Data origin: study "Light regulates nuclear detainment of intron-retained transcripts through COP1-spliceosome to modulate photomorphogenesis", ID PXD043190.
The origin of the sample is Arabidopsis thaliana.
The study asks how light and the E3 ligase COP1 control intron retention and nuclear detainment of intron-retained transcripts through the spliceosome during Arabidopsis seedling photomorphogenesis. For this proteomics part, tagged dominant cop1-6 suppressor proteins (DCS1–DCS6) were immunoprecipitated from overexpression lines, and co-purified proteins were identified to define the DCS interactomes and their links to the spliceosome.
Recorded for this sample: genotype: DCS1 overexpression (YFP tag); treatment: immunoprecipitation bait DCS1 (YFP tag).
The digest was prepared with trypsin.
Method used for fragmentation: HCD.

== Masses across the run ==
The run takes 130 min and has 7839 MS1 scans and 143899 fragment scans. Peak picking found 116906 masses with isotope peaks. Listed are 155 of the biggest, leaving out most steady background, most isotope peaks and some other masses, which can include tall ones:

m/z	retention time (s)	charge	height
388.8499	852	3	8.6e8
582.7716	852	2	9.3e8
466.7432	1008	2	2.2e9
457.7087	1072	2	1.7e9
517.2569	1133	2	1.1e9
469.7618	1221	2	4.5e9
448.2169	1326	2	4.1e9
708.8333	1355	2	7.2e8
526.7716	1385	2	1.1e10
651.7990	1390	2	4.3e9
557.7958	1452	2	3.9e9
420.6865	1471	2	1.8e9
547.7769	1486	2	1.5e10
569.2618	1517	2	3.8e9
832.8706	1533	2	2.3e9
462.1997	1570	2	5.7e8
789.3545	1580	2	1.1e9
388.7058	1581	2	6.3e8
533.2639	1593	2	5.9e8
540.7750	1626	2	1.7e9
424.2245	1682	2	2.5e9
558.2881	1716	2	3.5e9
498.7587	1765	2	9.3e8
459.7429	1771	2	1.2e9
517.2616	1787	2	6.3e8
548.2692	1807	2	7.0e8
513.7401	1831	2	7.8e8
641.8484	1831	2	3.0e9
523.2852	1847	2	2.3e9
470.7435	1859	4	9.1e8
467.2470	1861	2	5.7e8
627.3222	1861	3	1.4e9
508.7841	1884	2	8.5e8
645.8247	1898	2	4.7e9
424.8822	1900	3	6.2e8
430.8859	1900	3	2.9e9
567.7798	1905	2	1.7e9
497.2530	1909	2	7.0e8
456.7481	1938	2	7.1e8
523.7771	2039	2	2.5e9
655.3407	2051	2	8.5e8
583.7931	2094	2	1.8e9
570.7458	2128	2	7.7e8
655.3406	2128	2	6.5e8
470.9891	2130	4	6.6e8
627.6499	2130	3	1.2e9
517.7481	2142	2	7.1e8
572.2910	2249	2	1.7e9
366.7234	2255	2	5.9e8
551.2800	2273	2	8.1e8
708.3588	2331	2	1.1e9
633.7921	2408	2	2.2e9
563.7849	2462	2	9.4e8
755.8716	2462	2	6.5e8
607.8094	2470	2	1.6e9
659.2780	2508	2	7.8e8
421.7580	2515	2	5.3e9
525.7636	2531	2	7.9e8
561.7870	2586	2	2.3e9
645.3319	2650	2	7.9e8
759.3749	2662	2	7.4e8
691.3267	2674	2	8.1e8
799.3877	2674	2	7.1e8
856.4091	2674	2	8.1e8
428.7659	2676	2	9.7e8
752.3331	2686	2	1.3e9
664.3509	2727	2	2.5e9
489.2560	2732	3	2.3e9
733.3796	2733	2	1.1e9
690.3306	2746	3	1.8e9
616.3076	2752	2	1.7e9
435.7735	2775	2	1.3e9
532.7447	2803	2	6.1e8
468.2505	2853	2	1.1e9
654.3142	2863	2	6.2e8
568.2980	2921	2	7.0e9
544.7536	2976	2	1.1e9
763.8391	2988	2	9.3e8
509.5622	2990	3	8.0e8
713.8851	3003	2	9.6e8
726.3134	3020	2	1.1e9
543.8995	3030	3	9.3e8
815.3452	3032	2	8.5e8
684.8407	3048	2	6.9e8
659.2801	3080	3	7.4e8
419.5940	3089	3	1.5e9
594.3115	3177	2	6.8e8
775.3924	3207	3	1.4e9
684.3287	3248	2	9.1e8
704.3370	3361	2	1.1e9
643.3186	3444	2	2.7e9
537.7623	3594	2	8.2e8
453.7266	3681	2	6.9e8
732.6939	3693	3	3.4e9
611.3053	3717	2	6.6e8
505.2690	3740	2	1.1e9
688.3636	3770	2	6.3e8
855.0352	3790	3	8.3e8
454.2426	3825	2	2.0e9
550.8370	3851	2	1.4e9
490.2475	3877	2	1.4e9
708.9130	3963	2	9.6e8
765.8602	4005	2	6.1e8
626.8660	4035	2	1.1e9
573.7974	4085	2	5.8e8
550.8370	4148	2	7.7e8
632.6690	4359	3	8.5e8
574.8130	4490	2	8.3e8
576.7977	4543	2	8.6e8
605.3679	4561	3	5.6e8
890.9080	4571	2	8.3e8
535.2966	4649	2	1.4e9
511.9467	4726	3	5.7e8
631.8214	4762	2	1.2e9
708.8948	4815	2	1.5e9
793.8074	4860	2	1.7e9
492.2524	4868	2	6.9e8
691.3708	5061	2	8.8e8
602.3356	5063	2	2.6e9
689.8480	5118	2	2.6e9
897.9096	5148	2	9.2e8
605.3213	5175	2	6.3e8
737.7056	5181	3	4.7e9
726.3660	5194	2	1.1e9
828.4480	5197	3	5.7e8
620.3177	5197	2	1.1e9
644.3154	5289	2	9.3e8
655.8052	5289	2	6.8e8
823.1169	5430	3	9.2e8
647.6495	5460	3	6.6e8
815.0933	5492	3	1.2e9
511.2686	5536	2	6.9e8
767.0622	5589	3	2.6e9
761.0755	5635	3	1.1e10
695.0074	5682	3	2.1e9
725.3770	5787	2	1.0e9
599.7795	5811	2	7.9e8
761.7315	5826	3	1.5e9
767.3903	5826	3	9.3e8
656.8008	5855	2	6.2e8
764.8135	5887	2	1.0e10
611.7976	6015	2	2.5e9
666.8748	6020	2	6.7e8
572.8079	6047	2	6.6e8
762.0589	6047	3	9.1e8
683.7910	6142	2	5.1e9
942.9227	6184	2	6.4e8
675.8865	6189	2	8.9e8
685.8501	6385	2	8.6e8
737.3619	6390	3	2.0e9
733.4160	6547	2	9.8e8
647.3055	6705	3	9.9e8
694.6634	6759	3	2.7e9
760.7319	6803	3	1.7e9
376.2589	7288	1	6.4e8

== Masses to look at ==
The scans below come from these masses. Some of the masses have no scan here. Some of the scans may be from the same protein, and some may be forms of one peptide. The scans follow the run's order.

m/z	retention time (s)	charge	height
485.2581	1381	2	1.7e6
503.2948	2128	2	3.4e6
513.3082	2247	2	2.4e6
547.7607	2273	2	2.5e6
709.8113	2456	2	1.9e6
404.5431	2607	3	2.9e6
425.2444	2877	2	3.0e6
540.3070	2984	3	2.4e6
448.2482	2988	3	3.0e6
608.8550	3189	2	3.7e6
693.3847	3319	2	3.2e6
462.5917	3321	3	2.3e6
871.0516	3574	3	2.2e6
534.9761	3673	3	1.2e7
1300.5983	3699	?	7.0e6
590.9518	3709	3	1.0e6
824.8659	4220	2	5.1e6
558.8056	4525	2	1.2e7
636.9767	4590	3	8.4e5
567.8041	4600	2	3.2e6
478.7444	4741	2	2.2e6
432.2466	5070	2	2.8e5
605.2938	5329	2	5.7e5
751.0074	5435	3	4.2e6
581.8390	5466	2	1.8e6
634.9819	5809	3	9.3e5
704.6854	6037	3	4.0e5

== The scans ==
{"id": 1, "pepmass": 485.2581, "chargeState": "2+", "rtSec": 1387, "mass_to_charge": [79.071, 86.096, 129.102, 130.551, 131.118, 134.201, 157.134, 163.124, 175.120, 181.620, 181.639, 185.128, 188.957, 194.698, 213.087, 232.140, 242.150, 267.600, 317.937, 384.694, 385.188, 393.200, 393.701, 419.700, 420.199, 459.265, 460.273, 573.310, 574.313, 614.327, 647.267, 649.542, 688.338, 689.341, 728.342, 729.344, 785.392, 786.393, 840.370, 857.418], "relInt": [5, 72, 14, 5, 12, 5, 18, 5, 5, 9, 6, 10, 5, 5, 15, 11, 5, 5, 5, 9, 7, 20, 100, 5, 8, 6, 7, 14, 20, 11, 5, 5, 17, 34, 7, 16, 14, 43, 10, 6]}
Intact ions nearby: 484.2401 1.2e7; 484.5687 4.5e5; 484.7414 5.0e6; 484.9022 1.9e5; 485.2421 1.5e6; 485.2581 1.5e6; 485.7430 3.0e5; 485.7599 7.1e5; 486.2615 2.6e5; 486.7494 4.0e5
Annotation: [(86.096, "imm(L/I)"), (157.134, "a2"), (175.120, "y1"), (185.128, "b2"), (232.140, "y2"), (393.200, "y7(2+)"), (420.199, "y8-NH3(2+)"), (459.265, "y4"), (573.310, "y5"), (688.338, "y6"), (785.392, "y7")]
Best candidate: IAPDNNIGR
Chance of being right: 99%
Also possible: nothing close

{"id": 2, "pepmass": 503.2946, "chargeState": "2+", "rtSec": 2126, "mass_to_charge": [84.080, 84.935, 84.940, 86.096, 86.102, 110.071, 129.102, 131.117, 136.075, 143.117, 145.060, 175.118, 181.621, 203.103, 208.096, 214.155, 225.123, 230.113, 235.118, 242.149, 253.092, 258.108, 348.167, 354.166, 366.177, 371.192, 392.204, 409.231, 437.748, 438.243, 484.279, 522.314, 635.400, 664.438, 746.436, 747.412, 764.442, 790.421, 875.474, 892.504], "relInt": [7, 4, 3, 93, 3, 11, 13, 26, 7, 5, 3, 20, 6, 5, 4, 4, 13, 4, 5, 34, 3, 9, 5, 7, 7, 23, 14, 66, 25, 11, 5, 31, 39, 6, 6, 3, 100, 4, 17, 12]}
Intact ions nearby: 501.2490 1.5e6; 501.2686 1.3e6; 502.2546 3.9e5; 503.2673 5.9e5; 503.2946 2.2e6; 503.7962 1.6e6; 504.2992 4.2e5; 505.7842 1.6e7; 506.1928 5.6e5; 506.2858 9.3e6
Annotation: [(86.096, "imm(L/I)"), (110.071, "imm(H)"), (175.118, "y1"), (214.155, "a2"), (225.123, "b2-NH3"), (230.113, "internal QE-CO"), (235.118, "internal PH"), (242.149, "b2"), (258.108, "internal QE"), (354.166, "b3-NH3"), (371.192, "b3"), (392.204, "y3-NH3"), (409.231, "y3"), (437.748, "y7-H2O(2+)"), (438.243, "y7-NH3(2+)"), (484.279, "b4"), (522.314, "y4"), (635.400, "y5"), (746.436, "y6-H2O"), (747.412, "y6-NH3"), (764.442, "y6"), (875.474, "y7-NH3"), (892.504, "y7")]
Best candidate: IQEILPHR
Chance of being right: 99%
Also possible: nothing close

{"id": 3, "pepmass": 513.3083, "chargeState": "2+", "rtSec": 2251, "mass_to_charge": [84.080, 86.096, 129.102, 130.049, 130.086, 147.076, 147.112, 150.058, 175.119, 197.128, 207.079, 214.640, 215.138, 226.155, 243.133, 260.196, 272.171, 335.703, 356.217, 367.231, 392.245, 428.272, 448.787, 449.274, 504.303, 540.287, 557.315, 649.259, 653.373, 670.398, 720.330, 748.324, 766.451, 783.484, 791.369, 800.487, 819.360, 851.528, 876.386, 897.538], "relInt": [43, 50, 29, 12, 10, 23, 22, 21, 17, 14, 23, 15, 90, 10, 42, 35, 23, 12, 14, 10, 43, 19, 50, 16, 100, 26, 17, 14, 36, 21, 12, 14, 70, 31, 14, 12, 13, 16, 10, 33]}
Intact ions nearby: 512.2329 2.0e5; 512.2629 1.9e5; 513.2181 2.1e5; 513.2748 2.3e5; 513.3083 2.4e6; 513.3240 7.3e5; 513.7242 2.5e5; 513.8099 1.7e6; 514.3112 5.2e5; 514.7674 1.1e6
Annotation: [(86.096, "imm(L/I)"), (175.119, "y1"), (215.138, "a2"), (243.133, "b2"), (272.171, "y2"), (335.703, "y5(2+)"), (356.217, "b3"), (392.245, "y6(2+)"), (428.272, "y3"), (448.787, "y7(2+)"), (504.303, "precursor-H2O(2+)"), (540.287, "y4-NH3"), (557.315, "y4"), (653.373, "y5-NH3"), (670.398, "y5"), (766.451, "y6-NH3"), (783.484, "y6")]
Best candidate: EILLERPR
Chance of being right: 99%
Also possible: nothing close

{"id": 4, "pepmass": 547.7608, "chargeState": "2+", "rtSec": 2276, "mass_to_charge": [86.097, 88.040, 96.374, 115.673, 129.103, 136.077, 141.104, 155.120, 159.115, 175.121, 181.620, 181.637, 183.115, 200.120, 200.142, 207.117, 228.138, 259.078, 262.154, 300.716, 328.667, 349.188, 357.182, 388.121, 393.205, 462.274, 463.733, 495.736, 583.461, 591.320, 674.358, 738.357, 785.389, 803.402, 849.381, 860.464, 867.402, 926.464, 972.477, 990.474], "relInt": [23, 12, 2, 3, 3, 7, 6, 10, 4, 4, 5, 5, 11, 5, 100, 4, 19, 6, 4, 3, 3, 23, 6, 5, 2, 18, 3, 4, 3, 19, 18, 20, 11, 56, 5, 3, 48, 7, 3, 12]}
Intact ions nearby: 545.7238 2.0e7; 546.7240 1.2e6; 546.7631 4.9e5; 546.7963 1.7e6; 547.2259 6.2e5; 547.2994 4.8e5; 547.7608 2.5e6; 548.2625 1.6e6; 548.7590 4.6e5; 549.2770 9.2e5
Annotation: [(86.097, "imm(L/I)"), (175.121, "y1"), (200.142, "a2"), (228.138, "b2"), (262.154, "y2"), (349.188, "y3"), (357.182, "b3"), (462.274, "y4"), (591.320, "y5"), (674.358, "y6-CH4SO"), (738.357, "y6"), (803.402, "y7-CH4SO"), (867.402, "y7")]
Best candidate: NIEM(ox)EISSR
Chance of being right: 99%
Also possible: nothing close

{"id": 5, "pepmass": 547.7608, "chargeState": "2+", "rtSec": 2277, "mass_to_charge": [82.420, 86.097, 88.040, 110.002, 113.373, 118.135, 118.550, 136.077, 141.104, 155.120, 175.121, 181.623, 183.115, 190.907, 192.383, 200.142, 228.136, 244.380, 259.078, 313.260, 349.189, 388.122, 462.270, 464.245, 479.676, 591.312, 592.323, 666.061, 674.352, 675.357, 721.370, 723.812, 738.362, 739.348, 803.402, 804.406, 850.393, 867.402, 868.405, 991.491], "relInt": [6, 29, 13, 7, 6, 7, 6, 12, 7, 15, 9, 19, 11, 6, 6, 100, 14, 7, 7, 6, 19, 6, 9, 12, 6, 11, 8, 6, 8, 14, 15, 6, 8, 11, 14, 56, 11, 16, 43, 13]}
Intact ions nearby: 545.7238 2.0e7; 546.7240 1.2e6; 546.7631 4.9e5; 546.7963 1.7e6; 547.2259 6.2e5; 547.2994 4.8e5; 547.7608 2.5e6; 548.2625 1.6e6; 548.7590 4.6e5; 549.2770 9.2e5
The same precursor as scan 4 and at about the same time. The peaks in common include that scan's b2, y1, y3, y4, y5, y6 and y7.
Annotation: [(86.097, "imm(L/I)"), (175.121, "y1"), (200.142, "a2"), (228.136, "b2"), (349.189, "y3"), (462.270, "y4"), (591.312, "y5"), (674.352, "y6-CH4SO"), (738.362, "y6"), (803.402, "y7-CH4SO"), (867.402, "y7")]
Best candidate: NIEM(ox)EISSR
Chance of being right: 99%
Also possible: nothing close

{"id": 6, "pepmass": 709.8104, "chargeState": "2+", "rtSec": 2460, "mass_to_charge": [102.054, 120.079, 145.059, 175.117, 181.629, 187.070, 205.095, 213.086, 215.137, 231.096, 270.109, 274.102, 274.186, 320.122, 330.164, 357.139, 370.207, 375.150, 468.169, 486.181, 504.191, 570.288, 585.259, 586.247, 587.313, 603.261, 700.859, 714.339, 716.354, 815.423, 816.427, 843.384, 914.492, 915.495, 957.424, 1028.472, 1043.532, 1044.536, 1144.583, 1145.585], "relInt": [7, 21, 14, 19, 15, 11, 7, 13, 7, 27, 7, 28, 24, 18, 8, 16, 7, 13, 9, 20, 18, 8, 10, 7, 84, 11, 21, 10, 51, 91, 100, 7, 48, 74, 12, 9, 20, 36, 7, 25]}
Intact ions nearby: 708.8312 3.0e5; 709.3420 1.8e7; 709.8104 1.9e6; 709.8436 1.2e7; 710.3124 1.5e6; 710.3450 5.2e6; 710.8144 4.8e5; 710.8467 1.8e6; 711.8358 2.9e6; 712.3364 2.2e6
Annotation: [(102.054, "y1-H2O"), (120.079, "imm(F)"), (205.095, "b2"), (215.137, "y2-H2O"), (320.122, "b3"), (370.207, "y3"), (714.339, "y7"), (843.384, "y8"), (957.424, "y9"), (1028.472, "y10")]
Best candidate: FGDAANEEAGSHLT
Chance of being right: 90%
Also possible: nothing close

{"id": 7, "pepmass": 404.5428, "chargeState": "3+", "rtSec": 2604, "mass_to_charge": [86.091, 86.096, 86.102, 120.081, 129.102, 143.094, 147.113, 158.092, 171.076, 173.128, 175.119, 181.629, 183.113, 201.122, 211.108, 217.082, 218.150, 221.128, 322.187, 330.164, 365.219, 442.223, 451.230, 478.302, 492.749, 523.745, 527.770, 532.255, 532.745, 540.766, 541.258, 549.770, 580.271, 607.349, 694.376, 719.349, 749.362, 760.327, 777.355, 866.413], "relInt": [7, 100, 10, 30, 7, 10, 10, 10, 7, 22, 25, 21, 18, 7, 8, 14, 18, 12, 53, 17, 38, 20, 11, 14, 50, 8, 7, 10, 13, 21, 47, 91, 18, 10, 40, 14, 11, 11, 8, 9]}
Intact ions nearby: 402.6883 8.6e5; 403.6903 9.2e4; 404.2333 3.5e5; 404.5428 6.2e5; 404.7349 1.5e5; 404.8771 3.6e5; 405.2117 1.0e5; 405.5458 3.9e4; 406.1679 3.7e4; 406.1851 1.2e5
Annotation: [(86.096, "imm(L/I)"), (120.081, "imm(F)"), (158.092, "y1-NH3"), (175.119, "y1"), (211.108, "b2-NH3"), (322.187, "y2"), (442.223, "y6(2+)"), (451.230, "y3"), (492.749, "y7(2+)"), (540.766, "y8-H2O(2+)"), (541.258, "y8-NH3(2+)"), (549.770, "y8(2+)"), (580.271, "y4"), (719.349, "y5-NH3"), (866.413, "y6-NH3")]
Best candidate: LNTFREEFR
Chance of being right: 99%
Also possible: nothing close

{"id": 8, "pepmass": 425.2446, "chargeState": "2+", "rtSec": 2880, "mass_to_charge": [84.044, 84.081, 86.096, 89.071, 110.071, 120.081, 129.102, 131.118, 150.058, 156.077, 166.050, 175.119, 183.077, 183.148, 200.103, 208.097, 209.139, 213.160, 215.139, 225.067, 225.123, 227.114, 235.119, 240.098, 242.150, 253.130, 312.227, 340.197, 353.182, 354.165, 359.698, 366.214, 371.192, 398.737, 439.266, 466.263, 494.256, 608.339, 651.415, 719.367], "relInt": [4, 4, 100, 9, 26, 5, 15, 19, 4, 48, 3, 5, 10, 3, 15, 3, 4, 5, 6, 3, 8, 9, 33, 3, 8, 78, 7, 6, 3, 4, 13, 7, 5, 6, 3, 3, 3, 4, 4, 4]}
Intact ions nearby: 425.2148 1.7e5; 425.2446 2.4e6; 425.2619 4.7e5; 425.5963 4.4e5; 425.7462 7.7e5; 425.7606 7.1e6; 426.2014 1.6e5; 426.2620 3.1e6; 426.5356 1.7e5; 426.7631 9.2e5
Against scan 2, this peptide measures about 156.10 Da lighter. Shared peaks include that scan's b2 and b3. Shifted by that mass: scan 2's y3 to 253.130 (y2 here), y4 to 366.214 (y3 here), y6 to 608.339 (y5 here).
Annotation: [(84.044, "imm(E-H2O)"), (86.096, "imm(L/I)"), (110.071, "imm(H)"), (156.077, "y1"), (225.123, "b2-NH3"), (235.119, "y2-H2O"), (242.150, "b2"), (253.130, "y2"), (353.182, "b3-H2O"), (354.165, "b3-NH3"), (359.698, "y6-H2O(2+)"), (366.214, "y3"), (371.192, "b3"), (466.263, "b4-H2O"), (608.339, "y5"), (719.367, "y6-NH3")]
Best candidate: IQEILPH
Chance of being right: 95%
Also possible: nothing close

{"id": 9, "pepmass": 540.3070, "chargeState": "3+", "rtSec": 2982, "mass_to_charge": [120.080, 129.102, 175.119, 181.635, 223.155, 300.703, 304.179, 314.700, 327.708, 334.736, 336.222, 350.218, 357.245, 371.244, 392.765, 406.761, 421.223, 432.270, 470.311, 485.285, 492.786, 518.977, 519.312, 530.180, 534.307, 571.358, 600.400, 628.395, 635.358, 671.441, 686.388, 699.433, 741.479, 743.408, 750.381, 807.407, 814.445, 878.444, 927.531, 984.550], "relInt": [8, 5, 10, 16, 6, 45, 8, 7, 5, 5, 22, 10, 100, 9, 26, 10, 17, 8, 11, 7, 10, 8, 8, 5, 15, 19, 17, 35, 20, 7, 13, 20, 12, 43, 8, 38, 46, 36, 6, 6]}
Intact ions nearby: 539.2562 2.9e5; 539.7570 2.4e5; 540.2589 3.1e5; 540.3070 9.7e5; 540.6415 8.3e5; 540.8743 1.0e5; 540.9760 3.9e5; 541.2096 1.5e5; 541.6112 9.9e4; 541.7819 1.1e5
Annotation: [(120.080, "imm(F)"), (175.119, "y1"), (304.179, "b2"), (314.700, "b5(2+)"), (371.244, "b6(2+)"), (406.761, "b7(2+)"), (421.223, "y3"), (432.270, "b3"), (470.311, "y4-CH4SO"), (492.786, "b9(2+)"), (518.977, "precursor-CH4SO(3+)"), (519.312, "precursor-CH4SO(3+) M+1"), (534.307, "y4"), (571.358, "y5-CH4SO"), (600.400, "a5"), (628.395, "b5"), (635.358, "y5"), (686.388, "y6-CH4SO"), (741.479, "b6"), (743.408, "y7-CH4SO"), (750.381, "y6"), (807.407, "y7"), (814.445, "y8-CH4SO"), (878.444, "y8"), (927.531, "y9-CH4SO"), (984.550, "b9")]
Best candidate: FRKPVIAGDTLVM(ox)R
Chance of being right: 99%
Also possible: nothing close

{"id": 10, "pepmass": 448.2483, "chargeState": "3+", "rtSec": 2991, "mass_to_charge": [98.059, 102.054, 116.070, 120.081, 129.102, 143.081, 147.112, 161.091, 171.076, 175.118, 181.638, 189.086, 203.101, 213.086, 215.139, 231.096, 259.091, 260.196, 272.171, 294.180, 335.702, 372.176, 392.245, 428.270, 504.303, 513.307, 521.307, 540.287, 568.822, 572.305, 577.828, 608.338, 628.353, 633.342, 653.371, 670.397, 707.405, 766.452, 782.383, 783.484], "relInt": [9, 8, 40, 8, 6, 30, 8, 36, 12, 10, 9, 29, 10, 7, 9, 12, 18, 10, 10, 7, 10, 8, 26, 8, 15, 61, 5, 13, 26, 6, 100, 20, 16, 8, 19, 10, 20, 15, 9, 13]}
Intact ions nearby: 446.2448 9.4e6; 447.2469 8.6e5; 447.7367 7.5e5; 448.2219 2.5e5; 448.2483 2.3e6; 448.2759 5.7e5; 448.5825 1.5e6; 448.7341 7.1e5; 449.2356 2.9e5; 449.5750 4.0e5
Against scan 3, this peptide measures about 317.12 Da heavier. The peaks in common include that scan's y1, y2, y3, y5, y5(2+), y6 and y6(2+).
Annotation: [(102.054, "imm(E)"), (161.091, "a2"), (171.076, "b2-H2O"), (175.118, "y1"), (189.086, "b2"), (203.101, "internal TE-CO"), (213.086, "internal TE-H2O"), (231.096, "internal TE"), (259.091, "internal EE"), (272.171, "y2"), (335.702, "y5(2+)"), (372.176, "internal EEI"), (392.245, "y6(2+)"), (428.270, "y3"), (504.303, "y8-H2O(2+)"), (513.307, "y8(2+)"), (540.287, "y4-NH3"), (568.822, "y9-H2O(2+)"), (577.828, "y9(2+)"), (628.353, "y10(2+)"), (653.371, "y5-NH3"), (670.397, "y5"), (766.452, "y6-NH3"), (783.484, "y6")]
Best candidate: STEEILLERPR
Chance of being right: 99%
Also possible: nothing close

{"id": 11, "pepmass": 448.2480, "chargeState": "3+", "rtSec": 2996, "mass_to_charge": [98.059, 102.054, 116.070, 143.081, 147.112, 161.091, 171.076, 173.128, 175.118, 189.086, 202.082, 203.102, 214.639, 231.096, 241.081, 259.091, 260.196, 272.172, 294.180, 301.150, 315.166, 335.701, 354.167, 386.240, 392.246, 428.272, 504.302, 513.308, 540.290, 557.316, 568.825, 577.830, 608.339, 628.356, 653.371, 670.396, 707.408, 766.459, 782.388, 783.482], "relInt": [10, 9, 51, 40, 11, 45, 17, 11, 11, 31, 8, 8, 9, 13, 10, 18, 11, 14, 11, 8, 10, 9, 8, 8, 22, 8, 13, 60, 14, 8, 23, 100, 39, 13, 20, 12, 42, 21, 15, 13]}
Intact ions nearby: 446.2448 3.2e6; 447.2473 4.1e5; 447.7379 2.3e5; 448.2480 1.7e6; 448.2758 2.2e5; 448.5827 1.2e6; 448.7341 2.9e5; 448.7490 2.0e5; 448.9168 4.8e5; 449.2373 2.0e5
Same precursor as scan 10 and at about the same time. The peaks in common include scan 10's y3, y5, y5(2+), y6, y6(2+), y8(2+), y9(2+) and y10(2+).
Annotation: [(102.054, "imm(E)"), (161.091, "a2"), (171.076, "b2-H2O"), (175.118, "y1"), (189.086, "b2"), (203.102, "internal TE-CO"), (214.639, "y3(2+)"), (231.096, "internal TE"), (241.081, "internal EE-H2O"), (259.091, "internal EE"), (272.172, "y2"), (335.701, "y5(2+)"), (392.246, "y6(2+)"), (428.272, "y3"), (504.302, "y8-H2O(2+)"), (513.308, "y8(2+)"), (540.290, "y4-NH3"), (557.316, "y4"), (568.825, "y9-H2O(2+)"), (577.830, "y9(2+)"), (628.356, "y10(2+)"), (653.371, "y5-NH3"), (670.396, "y5"), (766.459, "y6-NH3"), (783.482, "y6")]
Best candidate: STEEILLERPR
Chance of being right: 99%
Also possible: nothing close

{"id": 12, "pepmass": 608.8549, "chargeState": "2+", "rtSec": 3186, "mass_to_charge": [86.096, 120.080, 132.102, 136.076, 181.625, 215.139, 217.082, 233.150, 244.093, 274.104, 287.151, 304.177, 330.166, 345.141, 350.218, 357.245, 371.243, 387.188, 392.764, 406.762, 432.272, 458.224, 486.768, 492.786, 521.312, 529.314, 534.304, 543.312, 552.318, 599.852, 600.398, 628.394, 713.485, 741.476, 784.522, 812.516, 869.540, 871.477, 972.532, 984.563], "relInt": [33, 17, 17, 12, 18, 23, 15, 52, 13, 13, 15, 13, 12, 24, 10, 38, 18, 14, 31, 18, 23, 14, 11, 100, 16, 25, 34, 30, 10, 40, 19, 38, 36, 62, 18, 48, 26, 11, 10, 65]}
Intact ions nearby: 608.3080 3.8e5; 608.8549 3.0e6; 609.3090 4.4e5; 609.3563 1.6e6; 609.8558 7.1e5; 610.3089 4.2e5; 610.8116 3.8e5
Relative to scan 9, the neutral mass is about 402.20 Da lighter. The peaks in common include that scan's b2, b3, b5, b6, b6(2+), b7(2+), b9 and b9(2+). Moved by the same mass: that scan's y4 to 132.102 (y1 here), y5 to 233.150 (y2 here).
Annotation: [(86.096, "imm(L/I)"), (120.080, "imm(F)"), (132.102, "y1"), (215.139, "y2-H2O"), (217.082, "internal DT"), (233.150, "y2"), (244.093, "internal AGD"), (274.104, "internal GDT"), (287.151, "b2-NH3"), (304.177, "b2"), (330.166, "y3-H2O"), (345.141, "internal AGDT"), (371.243, "b6(2+)"), (387.188, "y4-H2O"), (406.762, "b7(2+)"), (432.272, "b3"), (458.224, "y5-H2O"), (492.786, "b9(2+)"), (534.304, "b10-H2O(2+)"), (543.312, "b10(2+)"), (599.852, "precursor-H2O(2+)"), (600.398, "a5"), (628.394, "b5"), (713.485, "a6"), (741.476, "b6"), (784.522, "a7"), (812.516, "b7"), (869.540, "b8"), (984.563, "b9")]
Best candidate: FRKPVIAGDTL
Chance of being right: 99%
Also possible: nothing close

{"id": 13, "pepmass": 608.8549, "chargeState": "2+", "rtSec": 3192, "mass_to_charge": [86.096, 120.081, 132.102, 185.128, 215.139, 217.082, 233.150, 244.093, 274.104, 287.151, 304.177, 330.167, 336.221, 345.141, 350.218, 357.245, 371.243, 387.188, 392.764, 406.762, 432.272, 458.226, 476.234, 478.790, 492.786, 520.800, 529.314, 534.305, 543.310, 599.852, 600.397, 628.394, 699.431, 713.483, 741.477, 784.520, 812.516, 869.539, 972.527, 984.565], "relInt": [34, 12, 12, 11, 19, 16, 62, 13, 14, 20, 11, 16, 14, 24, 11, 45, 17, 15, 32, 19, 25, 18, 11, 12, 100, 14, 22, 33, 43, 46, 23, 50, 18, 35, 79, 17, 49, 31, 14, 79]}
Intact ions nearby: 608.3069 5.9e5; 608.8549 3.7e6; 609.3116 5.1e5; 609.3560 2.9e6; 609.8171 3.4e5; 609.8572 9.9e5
The same precursor as scan 12 and at about the same time. The peaks in common include that scan's b7, b7(2+), b8, b9, b9(2+), b10(2+), y1 and y2.
Annotation: [(86.096, "imm(L/I)"), (120.081, "imm(F)"), (132.102, "y1"), (185.128, "internal IA"), (215.139, "y2-H2O"), (217.082, "internal DT"), (233.150, "y2"), (244.093, "internal AGD"), (274.104, "internal GDT"), (287.151, "b2-NH3"), (304.177, "b2"), (330.167, "y3-H2O"), (345.141, "internal AGDT"), (371.243, "b6(2+)"), (387.188, "y4-H2O"), (406.762, "b7(2+)"), (432.272, "b3"), (458.226, "y5-H2O"), (476.234, "y5"), (492.786, "b9(2+)"), (534.305, "b10-H2O(2+)"), (543.310, "b10(2+)"), (599.852, "precursor-H2O(2+)"), (600.397, "a5"), (628.394, "b5"), (713.483, "a6"), (741.477, "b6"), (784.520, "a7"), (812.516, "b7"), (869.539, "b8"), (984.565, "b9")]
Best candidate: FRKPVIAGDTL
Chance of being right: 99%
Also possible: nothing close

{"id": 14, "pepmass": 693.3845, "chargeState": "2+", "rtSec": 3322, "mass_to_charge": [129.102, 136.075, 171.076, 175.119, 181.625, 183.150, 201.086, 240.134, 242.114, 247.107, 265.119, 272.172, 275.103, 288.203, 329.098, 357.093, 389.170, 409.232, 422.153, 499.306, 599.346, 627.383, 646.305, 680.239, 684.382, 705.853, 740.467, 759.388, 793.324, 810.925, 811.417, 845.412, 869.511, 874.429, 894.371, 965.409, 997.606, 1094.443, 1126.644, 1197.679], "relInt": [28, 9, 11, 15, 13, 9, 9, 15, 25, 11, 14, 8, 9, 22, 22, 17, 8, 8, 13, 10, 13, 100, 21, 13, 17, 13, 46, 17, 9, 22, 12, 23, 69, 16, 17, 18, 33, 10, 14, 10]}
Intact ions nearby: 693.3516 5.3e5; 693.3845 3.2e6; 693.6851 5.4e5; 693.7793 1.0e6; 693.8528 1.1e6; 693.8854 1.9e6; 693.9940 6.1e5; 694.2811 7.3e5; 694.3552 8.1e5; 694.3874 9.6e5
Annotation: [(171.076, "b2-H2O"), (175.119, "y1"), (201.086, "internal AE"), (242.114, "b3-H2O"), (288.203, "y2"), (389.170, "b4"), (499.306, "y8(2+)"), (599.346, "y10(2+)"), (627.383, "y5"), (646.305, "b6"), (684.382, "precursor-H2O(2+)"), (740.467, "y6"), (759.388, "b7"), (869.511, "y7"), (997.606, "y8"), (1126.644, "y9"), (1197.679, "y10")]
Best candidate: STAEKEIPIELR
Chance of being right: 99%
Also possible: nothing close

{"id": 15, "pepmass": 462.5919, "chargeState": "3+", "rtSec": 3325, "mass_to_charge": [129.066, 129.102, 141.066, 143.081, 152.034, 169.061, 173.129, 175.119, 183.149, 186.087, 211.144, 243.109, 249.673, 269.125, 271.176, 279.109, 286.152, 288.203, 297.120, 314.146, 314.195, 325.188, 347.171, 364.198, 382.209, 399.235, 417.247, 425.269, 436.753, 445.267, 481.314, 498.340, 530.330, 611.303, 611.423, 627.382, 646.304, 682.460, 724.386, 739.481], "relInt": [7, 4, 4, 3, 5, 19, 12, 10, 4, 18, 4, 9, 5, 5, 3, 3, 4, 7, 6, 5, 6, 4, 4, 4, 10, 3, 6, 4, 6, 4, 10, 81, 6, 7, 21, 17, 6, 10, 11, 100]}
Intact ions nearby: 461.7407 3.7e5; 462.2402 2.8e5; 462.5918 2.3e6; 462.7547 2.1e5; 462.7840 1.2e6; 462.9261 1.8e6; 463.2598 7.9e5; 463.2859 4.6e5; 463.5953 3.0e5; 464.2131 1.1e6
The same neutral mass as scan 14, at another charge and at about the same time. Shared peaks include that scan's b6, y1, y2 and y5.
Annotation: [(175.119, "y1"), (271.176, "y2-NH3"), (288.203, "y2"), (314.195, "y5(2+)"), (399.235, "y3-H2O"), (417.247, "y3"), (530.330, "y4"), (627.382, "y5"), (646.304, "b6")]
Best candidate: STAEKEIPIELR
Chance of being right: 90%
Also possible: nothing close
Likely also present: GQGAIPLIR, charge 2, m/z 462.78; its peaks: b2 186.087, b3 243.109, b4 314.146, y4 498.340, y5 611.423, y6 682.460, y7 739.481

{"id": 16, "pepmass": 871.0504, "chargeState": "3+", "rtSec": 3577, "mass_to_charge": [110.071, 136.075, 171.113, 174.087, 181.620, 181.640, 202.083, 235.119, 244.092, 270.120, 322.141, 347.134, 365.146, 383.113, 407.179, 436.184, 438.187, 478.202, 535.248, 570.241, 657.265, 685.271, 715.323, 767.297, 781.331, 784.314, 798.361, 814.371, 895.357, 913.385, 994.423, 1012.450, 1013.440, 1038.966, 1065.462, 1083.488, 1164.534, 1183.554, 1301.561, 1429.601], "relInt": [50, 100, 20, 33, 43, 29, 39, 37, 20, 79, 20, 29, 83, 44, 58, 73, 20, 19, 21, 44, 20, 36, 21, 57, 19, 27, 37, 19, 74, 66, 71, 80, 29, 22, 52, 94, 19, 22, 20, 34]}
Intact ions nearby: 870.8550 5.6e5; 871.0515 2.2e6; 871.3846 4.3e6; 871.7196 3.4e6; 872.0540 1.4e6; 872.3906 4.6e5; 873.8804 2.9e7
Annotation: [(110.071, "imm(H)"), (136.075, "imm(Y)"), (171.113, "internal AV"), (174.087, "a2"), (202.083, "b2"), (235.119, "internal PH"), (244.092, "internal NE"), (270.120, "y2"), (322.141, "internal SYA"), (347.134, "b3-H2O"), (365.146, "b3"), (407.179, "y3"), (436.184, "b4"), (438.187, "internal YHH"), (478.202, "internal PHNE"), (535.248, "b5"), (570.241, "y4"), (685.271, "y5"), (781.331, "y6-NH3"), (798.361, "y6"), (913.385, "y7"), (1012.450, "b9"), (1038.966, "y18(2+)"), (1083.488, "y9"), (1429.601, "b13")]
Best candidate: NSYAVPHNESSDQVAVDIDYHHN
Chance of being right: 99%
Also possible: nothing close

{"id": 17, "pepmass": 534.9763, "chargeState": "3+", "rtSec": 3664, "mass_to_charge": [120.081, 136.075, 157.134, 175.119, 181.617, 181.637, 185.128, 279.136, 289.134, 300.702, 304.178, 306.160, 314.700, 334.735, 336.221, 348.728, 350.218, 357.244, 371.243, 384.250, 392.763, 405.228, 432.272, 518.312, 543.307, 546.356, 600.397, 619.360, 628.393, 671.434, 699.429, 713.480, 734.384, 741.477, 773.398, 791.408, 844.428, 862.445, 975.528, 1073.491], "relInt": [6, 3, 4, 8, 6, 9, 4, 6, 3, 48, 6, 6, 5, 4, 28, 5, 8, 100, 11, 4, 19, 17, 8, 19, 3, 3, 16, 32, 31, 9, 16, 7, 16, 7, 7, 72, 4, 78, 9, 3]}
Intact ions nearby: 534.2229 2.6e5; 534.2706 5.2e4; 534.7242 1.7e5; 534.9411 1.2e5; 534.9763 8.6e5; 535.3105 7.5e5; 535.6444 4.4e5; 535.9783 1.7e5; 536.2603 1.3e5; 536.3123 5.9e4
Relative to scan 9, the neutral mass is about 15.99 Da lighter. The peaks in common include scan 9's b2, b3, b5, b5(2+), b6, b6(2+) and y1. Moved by the same mass: scan 9's y3 to 405.228, y4 to 518.312, y5 to 619.360, y6 to 734.384, y7 to 791.408.
Annotation: [(120.081, "imm(F)"), (157.134, "internal IA-CO"), (175.119, "y1"), (185.128, "internal IA"), (289.134, "y2-NH3"), (304.178, "b2"), (306.160, "y2"), (314.700, "b5(2+)"), (371.243, "b6(2+)"), (405.228, "y3"), (432.272, "b3"), (518.312, "y4"), (543.307, "b10(2+)"), (600.397, "a5"), (619.360, "y5"), (628.393, "b5"), (713.480, "a6"), (734.384, "y6"), (741.477, "b6"), (773.398, "y7-H2O"), (791.408, "y7"), (844.428, "y8-H2O"), (862.445, "y8"), (975.528, "y9")]
Best candidate: FRKPVIAGDTLVMR
Chance of being right: 99%
Also possible: nothing close

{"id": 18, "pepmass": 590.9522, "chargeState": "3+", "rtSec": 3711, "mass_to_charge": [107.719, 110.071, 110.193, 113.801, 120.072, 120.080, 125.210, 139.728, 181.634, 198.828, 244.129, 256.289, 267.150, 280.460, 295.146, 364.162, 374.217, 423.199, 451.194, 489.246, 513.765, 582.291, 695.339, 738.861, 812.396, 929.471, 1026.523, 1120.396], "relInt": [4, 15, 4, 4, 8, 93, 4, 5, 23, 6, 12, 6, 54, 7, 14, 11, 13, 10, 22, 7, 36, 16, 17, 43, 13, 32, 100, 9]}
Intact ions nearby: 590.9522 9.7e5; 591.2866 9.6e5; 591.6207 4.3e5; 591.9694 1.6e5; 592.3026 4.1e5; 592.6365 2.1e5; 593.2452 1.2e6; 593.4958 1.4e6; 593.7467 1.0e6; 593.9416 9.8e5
Annotation: [(110.071, "imm(H)"), (120.080, "imm(F)"), (267.150, "a2"), (295.146, "b2"), (364.162, "b3-H2O"), (374.217, "y3"), (451.194, "internal SPEH"), (489.246, "y4"), (513.765, "y9(2+)"), (582.291, "y10(2+)"), (695.339, "y12(2+)"), (738.861, "y13(2+)"), (812.396, "y14(2+)"), (929.471, "y8"), (1026.523, "y9")]
Best candidate: FFSPEHPPLTEDAQR
Chance of being right: 99%
Also possible: nothing close

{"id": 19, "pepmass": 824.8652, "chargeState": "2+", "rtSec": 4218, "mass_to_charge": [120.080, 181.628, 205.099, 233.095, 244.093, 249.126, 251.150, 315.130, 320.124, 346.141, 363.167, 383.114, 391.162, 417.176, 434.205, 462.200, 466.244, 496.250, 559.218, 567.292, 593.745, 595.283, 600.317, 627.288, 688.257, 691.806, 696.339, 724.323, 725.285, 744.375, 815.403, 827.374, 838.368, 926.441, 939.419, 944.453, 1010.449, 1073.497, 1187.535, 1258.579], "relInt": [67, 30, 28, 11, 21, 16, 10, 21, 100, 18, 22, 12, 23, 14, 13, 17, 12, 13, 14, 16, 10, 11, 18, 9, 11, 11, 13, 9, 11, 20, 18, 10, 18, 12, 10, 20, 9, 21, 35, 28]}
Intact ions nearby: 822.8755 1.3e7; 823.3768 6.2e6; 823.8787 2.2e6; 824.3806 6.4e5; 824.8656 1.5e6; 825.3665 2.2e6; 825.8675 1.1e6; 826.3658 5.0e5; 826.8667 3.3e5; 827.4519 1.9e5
Against scan 6, this peptide measures about 230.11 Da heavier. The peaks in common include scan 6's b2 and b3. Shifted by that mass: scan 6's y3 to 600.317 (y5 here), y7 to 944.453 (y9 here), y8 to 1073.497 (y10 here), y9 to 1187.535 (y11 here), y10 to 1258.579 (y12 here).
Annotation: [(120.080, "imm(F)"), (205.099, "b2"), (233.095, "internal TM"), (244.093, "internal NE"), (249.126, "y2"), (251.150, "internal HL"), (315.130, "internal ANE"), (320.124, "b3"), (363.167, "a4"), (391.162, "b4"), (434.205, "a5"), (462.200, "b5"), (559.218, "b6-NH3"), (593.745, "b12(2+)"), (600.317, "y5"), (688.257, "b7-NH3"), (691.806, "b14-H2O(2+)"), (744.375, "y7"), (815.403, "y8"), (926.441, "y9-H2O"), (944.453, "y9"), (1073.497, "y10"), (1187.535, "y11"), (1258.579, "y12")]
Best candidate: FGDAANEEAGSHLTMV
Chance of being right: 99%
Also possible: nothing close

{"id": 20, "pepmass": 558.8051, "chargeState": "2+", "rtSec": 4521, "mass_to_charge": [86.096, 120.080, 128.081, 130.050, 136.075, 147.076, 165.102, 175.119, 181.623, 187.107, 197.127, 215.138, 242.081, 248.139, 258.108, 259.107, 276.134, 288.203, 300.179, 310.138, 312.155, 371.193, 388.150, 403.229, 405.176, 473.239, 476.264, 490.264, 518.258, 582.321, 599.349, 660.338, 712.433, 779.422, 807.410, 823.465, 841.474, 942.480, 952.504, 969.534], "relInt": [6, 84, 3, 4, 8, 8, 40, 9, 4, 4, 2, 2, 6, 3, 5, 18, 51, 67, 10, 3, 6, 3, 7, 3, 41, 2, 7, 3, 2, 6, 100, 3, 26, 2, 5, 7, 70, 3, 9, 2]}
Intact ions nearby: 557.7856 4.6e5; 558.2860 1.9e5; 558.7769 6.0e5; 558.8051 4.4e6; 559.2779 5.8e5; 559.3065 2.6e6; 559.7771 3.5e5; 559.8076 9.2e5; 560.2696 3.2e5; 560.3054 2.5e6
Annotation: [(86.096, "imm(L/I)"), (120.080, "imm(F)"), (175.119, "y1"), (197.127, "internal PV"), (248.139, "a2"), (258.108, "internal QE"), (259.107, "b2-NH3"), (276.134, "b2"), (288.203, "y2"), (300.179, "y5(2+)"), (312.155, "internal PVD"), (371.193, "internal QEI"), (388.150, "b3-NH3"), (403.229, "y3"), (405.176, "b3"), (476.264, "y8-H2O(2+)"), (490.264, "a4"), (518.258, "b4"), (582.321, "y5-NH3"), (599.349, "y5"), (712.433, "y6"), (823.465, "y7-H2O"), (841.474, "y7"), (952.504, "y8-NH3"), (969.534, "y8")]
Best candidate: FQEIPVDLR
Chance of being right: 99%
Also possible: nothing close

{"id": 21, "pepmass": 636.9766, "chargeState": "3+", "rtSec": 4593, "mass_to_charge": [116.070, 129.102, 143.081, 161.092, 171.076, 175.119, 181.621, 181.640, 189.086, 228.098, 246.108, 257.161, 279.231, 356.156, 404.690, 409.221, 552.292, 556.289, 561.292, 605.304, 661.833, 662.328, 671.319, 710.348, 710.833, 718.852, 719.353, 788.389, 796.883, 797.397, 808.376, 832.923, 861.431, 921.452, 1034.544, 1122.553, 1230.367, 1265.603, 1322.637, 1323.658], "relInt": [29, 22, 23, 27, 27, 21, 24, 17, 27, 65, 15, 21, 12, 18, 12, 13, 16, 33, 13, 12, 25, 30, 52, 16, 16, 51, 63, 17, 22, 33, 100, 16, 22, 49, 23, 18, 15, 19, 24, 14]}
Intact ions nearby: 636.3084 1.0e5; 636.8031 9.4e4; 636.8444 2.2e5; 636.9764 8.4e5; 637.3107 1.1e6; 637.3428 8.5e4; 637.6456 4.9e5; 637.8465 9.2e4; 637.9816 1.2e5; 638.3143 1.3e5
Annotation: [(161.092, "a2"), (171.076, "b2-H2O"), (175.119, "y1"), (189.086, "b2"), (228.098, "b3-H2O"), (246.108, "b3"), (356.156, "b5-H2O"), (404.690, "y6(2+)"), (409.221, "y3"), (552.292, "y9-H2O(2+)"), (556.289, "y4"), (561.292, "y9(2+)"), (661.833, "y12(2+)"), (671.319, "y5"), (710.348, "y13-NH3(2+)"), (718.852, "y13(2+)"), (719.353, "y13(2+) M+1"), (788.389, "y15-NH3(2+)"), (796.883, "y15(2+)"), (808.376, "y6"), (921.452, "y7"), (1034.544, "y8"), (1322.637, "y12")]
Best candidate: STGAGVNGGSSLIHDFYAR
Chance of being right: 99%
Also possible: nothing close

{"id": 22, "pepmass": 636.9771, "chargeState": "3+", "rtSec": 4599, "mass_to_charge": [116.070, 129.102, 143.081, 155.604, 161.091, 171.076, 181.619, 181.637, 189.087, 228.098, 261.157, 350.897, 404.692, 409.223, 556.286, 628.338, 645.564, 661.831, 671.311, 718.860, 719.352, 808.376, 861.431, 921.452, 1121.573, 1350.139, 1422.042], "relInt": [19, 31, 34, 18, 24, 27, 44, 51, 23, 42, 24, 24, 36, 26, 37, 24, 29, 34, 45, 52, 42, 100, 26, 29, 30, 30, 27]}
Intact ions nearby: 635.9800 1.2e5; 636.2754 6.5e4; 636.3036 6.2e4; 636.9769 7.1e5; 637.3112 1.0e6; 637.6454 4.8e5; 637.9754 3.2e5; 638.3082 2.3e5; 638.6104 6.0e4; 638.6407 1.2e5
The same precursor as scan 21 and at about the same time. The peaks in common include scan 21's y3, y4, y5, y6, y6(2+), y7, y12(2+) and y13(2+).
Annotation: [(161.091, "a2"), (171.076, "b2-H2O"), (189.087, "b2"), (228.098, "b3-H2O"), (404.692, "y6(2+)"), (409.223, "y3"), (556.286, "y4"), (661.831, "y12(2+)"), (671.311, "y5"), (718.860, "y13(2+)"), (808.376, "y6"), (921.452, "y7"), (1121.573, "y9")]
Best candidate: STGAGVNGGSSLIHDFYAR
Chance of being right: 99%
Also possible: nothing close

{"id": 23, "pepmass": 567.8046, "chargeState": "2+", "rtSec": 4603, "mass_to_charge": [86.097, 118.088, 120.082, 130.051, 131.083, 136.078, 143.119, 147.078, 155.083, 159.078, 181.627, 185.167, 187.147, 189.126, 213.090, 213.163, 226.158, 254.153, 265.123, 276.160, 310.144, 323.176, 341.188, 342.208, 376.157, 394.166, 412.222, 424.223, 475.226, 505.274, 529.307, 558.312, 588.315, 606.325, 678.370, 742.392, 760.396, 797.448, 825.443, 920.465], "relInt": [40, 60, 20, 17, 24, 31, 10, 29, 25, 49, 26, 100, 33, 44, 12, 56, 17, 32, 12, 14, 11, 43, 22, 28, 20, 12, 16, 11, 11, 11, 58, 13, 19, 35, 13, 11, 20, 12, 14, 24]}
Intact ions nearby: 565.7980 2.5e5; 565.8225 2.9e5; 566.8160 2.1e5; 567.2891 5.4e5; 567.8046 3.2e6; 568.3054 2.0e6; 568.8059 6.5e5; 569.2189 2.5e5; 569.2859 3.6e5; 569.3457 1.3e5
Annotation: [(86.097, "imm(L/I)"), (118.088, "y1"), (131.083, "internal SA-CO"), (136.078, "imm(Y)"), (155.083, "internal PG"), (159.078, "internal SA"), (185.167, "a2"), (189.126, "y2"), (213.163, "b2"), (254.153, "internal PGV"), (265.123, "internal YT"), (276.160, "y3"), (341.188, "internal PGVS"), (342.208, "b3"), (376.157, "internal EYT-H2O"), (394.166, "internal EYT"), (505.274, "b4"), (529.307, "y6"), (588.315, "b5-H2O"), (606.325, "b5"), (742.392, "b7-H2O"), (760.396, "b7")]
Best candidate: VIEYTPGVSAV
Chance of being right: 99%
Also possible: nothing close

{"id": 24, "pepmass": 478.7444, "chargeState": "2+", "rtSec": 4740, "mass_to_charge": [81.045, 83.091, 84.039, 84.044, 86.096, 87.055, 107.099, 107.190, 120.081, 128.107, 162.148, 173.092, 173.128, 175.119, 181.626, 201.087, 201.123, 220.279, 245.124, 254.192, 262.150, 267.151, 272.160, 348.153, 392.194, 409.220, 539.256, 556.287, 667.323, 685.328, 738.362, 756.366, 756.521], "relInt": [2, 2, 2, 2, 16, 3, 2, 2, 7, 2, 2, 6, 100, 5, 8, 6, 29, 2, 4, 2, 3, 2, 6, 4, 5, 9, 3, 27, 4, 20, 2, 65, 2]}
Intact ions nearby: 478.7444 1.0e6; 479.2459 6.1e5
Annotation: [(84.044, "imm(E-H2O)"), (86.096, "imm(L/I)"), (120.081, "imm(F)"), (173.092, "internal AE-CO"), (173.128, "a2"), (175.119, "y1"), (201.087, "internal AE"), (201.123, "b2"), (245.124, "y2-NH3"), (262.150, "y2"), (272.160, "b3"), (348.153, "internal AEF"), (392.194, "y3-NH3"), (409.220, "y3"), (539.256, "y4-NH3"), (556.287, "y4"), (667.323, "y5-H2O"), (685.328, "y5"), (738.362, "y6-H2O"), (756.366, "y6")]
Best candidate: SLAEFFSR
Chance of being right: 99%
Also possible: nothing close

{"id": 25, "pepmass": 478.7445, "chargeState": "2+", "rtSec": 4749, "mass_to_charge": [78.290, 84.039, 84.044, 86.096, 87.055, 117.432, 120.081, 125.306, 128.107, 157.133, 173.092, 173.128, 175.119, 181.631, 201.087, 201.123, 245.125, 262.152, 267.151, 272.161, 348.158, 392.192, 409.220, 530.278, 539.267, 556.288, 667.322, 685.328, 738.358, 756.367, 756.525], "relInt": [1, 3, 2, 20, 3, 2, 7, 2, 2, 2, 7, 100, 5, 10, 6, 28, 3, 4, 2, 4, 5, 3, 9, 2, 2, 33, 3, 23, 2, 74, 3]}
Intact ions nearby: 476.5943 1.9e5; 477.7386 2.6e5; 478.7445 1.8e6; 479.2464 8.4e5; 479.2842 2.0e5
Same precursor as scan 24 and at about the same time. Recurring here: scan 24's b2, b3, y1, y2, y3, y4, y5 and y6.
Annotation: [(84.044, "imm(E-H2O)"), (86.096, "imm(L/I)"), (120.081, "imm(F)"), (173.092, "internal AE-CO"), (173.128, "a2"), (175.119, "y1"), (201.087, "internal AE"), (201.123, "b2"), (245.125, "y2-NH3"), (262.152, "y2"), (272.161, "b3"), (348.158, "internal AEF"), (392.192, "y3-NH3"), (409.220, "y3"), (539.267, "y4-NH3"), (556.288, "y4"), (667.322, "y5-H2O"), (685.328, "y5"), (738.358, "y6-H2O"), (756.367, "y6")]
Best candidate: SLAEFFSR
Chance of being right: 99%
Also possible: nothing close

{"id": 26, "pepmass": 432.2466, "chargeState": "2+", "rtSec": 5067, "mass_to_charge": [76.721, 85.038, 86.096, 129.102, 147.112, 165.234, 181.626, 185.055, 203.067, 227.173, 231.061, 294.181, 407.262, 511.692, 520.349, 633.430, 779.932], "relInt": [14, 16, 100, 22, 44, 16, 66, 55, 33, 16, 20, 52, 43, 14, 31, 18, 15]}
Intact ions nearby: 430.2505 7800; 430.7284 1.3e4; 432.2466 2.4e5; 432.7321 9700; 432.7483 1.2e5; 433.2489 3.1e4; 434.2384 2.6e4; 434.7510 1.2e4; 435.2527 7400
Annotation: [(86.096, "imm(L/I)"), (129.102, "y1-H2O"), (147.112, "y1"), (203.067, "a2"), (227.173, "internal LI"), (231.061, "b2"), (294.181, "y2"), (407.262, "y3"), (520.349, "y4"), (633.430, "y5")]
Best candidate: DDLILFK
Chance of being right: 95%
Also possible: nothing close

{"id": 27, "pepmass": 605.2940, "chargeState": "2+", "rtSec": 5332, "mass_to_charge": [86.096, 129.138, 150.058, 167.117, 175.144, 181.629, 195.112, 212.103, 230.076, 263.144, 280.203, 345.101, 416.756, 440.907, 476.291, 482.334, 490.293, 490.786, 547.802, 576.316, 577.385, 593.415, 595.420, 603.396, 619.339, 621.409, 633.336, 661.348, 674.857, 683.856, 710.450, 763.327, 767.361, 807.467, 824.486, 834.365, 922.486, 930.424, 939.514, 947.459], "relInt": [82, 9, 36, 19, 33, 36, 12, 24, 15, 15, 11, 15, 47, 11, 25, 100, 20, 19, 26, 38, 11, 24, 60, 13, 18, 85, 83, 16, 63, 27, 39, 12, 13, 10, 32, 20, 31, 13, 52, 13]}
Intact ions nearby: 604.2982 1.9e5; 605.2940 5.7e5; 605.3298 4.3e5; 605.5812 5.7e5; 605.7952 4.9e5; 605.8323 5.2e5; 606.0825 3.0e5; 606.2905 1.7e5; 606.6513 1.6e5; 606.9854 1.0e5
Annotation: [(86.096, "imm(L/I)"), (150.058, "y1"), (263.144, "y2"), (576.316, "y5"), (763.327, "b7"), (834.365, "b8"), (930.424, "b9-NH3"), (947.459, "b9")]
Best candidate: YPNTGTEALLM
Chance of being right: 85%
Also possible: nothing close

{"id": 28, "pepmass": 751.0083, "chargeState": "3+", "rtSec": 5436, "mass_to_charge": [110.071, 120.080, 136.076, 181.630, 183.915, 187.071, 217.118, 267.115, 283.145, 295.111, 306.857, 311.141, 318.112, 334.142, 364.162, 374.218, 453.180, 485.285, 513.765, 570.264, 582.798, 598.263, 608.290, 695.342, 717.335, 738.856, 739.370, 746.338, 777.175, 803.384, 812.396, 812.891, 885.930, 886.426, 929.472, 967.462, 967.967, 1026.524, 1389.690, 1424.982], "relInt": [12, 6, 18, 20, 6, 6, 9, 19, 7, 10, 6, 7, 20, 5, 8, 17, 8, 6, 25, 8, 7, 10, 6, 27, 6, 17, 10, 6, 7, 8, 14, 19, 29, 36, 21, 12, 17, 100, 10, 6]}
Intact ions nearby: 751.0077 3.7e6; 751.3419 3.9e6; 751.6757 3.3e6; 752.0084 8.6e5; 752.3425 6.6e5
Against scan 18, this peptide measures about 480.17 Da heavier. The peaks in common include that scan's y3, y8, y9, y9(2+), y12(2+), y13(2+) and y14(2+).
Annotation: [(110.071, "imm(H)"), (120.080, "imm(F)"), (136.076, "imm(Y)"), (187.071, "b2"), (267.115, "internal MY-CO"), (283.145, "internal YF-CO"), (295.111, "internal MY"), (311.141, "internal YF"), (318.112, "b3"), (364.162, "internal PEH"), (374.218, "y3"), (513.765, "y9(2+)"), (695.342, "y12(2+)"), (738.856, "y13(2+)"), (803.384, "y14-H2O(2+)"), (812.396, "y14(2+)"), (812.891, "y14(2+) M+1"), (885.930, "y15(2+)"), (886.426, "y15(2+) M+1"), (929.472, "y8"), (967.462, "y16(2+)"), (967.967, "y16(2+) M+1"), (1026.524, "y9"), (1389.690, "y12")]
Best candidate: ADMYFFSPEHPPLTEDAQR
Chance of being right: 99%
Also possible: nothing close

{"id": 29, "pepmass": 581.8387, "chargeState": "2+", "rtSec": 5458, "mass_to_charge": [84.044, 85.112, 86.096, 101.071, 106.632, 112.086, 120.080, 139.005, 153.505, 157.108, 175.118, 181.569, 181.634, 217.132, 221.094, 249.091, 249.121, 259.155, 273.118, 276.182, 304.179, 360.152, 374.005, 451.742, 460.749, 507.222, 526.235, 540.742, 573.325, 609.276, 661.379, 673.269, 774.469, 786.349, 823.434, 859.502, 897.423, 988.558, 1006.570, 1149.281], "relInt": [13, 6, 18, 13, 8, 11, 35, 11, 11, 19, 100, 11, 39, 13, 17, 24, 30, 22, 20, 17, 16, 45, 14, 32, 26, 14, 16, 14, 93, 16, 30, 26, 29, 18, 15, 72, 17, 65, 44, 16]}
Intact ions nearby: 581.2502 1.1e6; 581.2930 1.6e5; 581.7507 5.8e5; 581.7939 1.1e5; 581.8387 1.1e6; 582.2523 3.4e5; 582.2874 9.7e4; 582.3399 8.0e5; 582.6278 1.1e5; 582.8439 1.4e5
Annotation: [(86.096, "imm(L/I)"), (112.086, "imm(R-NH3)"), (120.080, "imm(F)"), (157.108, "y1-H2O"), (175.118, "y1"), (273.118, "y2-NH3"), (276.182, "a2"), (304.179, "b2"), (573.325, "precursor-NH3(2+)"), (661.379, "b5"), (774.469, "b6"), (859.502, "y7"), (988.558, "b8"), (1006.570, "y8")]
Best candidate: RFPFLLVDR
Chance of being right: 99%
Also possible: nothing close

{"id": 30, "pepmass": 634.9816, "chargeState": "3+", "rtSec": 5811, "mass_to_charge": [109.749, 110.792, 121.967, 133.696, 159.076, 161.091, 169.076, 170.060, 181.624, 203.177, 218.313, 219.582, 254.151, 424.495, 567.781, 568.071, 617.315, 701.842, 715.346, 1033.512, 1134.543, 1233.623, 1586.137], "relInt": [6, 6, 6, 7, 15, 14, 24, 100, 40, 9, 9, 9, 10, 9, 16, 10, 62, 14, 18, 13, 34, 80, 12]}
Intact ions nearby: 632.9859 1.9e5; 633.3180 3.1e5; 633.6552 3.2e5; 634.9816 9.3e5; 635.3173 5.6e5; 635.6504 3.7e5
Annotation: nothing assigned
Best candidate: unidentified

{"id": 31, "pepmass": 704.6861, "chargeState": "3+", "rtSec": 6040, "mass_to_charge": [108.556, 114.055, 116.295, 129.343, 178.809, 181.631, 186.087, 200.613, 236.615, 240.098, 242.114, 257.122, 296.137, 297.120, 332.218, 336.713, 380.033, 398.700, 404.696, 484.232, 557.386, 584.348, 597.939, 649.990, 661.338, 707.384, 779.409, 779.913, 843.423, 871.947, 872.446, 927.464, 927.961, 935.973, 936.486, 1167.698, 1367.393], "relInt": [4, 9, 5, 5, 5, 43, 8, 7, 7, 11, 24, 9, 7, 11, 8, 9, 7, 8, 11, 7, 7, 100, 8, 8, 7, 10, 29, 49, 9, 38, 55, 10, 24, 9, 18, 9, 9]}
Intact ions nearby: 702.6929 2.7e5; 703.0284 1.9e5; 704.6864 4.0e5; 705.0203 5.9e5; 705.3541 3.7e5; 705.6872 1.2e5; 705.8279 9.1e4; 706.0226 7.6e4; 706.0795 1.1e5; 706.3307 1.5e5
Annotation: [(114.055, "b1"), (186.087, "internal QG"), (242.114, "b2"), (257.122, "internal QQ"), (336.713, "y5(2+)"), (557.386, "y4"), (584.348, "y10(2+)"), (707.384, "y12(2+)"), (779.409, "y14(2+)"), (779.913, "y14(2+) M+1"), (843.423, "y15(2+)"), (871.947, "y16(2+)"), (872.446, "y16(2+) M+1"), (927.464, "y17-NH3(2+)"), (935.973, "y17(2+)"), (1167.698, "y10")]
Best candidate: (ac)-AQQGQGSMDPAVLDDIIRR
Chance of being right: 99%
Also possible: nothing close

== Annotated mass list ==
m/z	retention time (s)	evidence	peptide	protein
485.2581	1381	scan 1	IAPDNNIGR	TIF3F1
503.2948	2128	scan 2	IQEILPHR	3-hydroxyacyl-[acyl-carrier-protein] dehydratase (Q9LX13)
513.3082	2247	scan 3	EILLERPR	Eukaryotic translation initiation factor 3 subunit G (A0A7G2EKT1)
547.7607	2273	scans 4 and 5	NIEM(ox)EISSR	At3g28290
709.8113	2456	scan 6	FGDAANEEAGSHLT	Eukaryotic translation initiation factor 3 subunit G (A0A7G2EKT1)
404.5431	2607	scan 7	LNTFREEFR	Eukaryotic translation initiation factor 3 subunit G (A0A7G2EKT1) (or a close relative)
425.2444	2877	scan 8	IQEILPH	3-hydroxyacyl-[acyl-carrier-protein] dehydratase (Q9LX13) (or a close relative)
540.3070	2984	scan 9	FRKPVIAGDTLVM(ox)R	3-hydroxyacyl-[acyl-carrier-protein] dehydratase (Q9LX13)
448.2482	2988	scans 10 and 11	STEEILLERPR	Eukaryotic translation initiation factor 3 subunit G (A0A7G2EKT1)
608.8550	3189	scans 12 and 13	FRKPVIAGDTL	3-hydroxyacyl-[acyl-carrier-protein] dehydratase (Q9LX13)
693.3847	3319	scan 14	STAEKEIPIELR	3-hydroxyacyl-[acyl-carrier-protein] dehydratase (Q9LX13)
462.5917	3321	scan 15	STAEKEIPIELR	3-hydroxyacyl-[acyl-carrier-protein] dehydratase (Q9LX13)
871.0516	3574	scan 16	NSYAVPHNESSDQVAVDIDYHHN	TIF3F1
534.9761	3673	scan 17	FRKPVIAGDTLVMR	3-hydroxyacyl-[acyl-carrier-protein] dehydratase (Q9LX13)
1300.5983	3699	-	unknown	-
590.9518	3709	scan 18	FFSPEHPPLTEDAQR	CLPT2
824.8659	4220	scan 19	FGDAANEEAGSHLTMV	Eukaryotic translation initiation factor 3 subunit G (A0A7G2EKT1)
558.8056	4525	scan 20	FQEIPVDLR	TIF3F1
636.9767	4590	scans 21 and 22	STGAGVNGGSSLIHDFYAR	TIF3F1
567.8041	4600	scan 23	VIEYTPGVSAV	a variant or close relative of 3-hydroxyacyl-[acyl-carrier-protein] dehydratase (Q9LX13)
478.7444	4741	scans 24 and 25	SLAEFFSR	Eukaryotic translation initiation factor 3 subunit G (A0A7G2EKT1)
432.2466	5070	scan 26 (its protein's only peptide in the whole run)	DDLILFK	RNR1 (rests on one peptide)
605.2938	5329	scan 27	YPNTGTEALLM	CLPT2
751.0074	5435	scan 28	ADMYFFSPEHPPLTEDAQR	CLPT2
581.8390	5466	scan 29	RFPFLLVDR	3-hydroxyacyl-[acyl-carrier-protein] dehydratase (Q9LX13)
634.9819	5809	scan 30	unknown	-
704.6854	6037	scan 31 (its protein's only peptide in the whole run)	(ac)-AQQGQGSMDPAVLDDIIRR	TOPP5 (rests on one peptide)

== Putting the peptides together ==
- Scans 1, 16, 20, 21 and 22: 4 peptides of Eukaryotic translation initiation factor 3 subunit F (TIF3F1, O04202). These scans cover residues 70-92, 111-129, 169-177 and 230-238 of its 293 residues.
- Scans 2, 8, 9, 12, 13, 14, 15, 17, 23 and 29: 7 peptides of 3-hydroxyacyl-[acyl-carrier-protein] dehydratase (At5g10160, Q9LX13) or of its close relatives.
- Scans 3, 6, 7, 10, 11, 19, 24 and 25: 6 peptides of Eukaryotic translation initiation factor 3 subunit G (AT9943_LOCUS10712, A0A7G2EKT1). These scans cover residues 26-33, 192-200 and 329-355 of its 539 residues. 1 of the peptides could also come from a close relative.
- Scans 18, 27 and 28: 3 peptides of ATP-dependent Clp protease ATP-binding subunit CLPT2, chloroplastic (CLPT2, Q8GW78). These scans cover residues 114-124 and 159-177 of its 241 residues.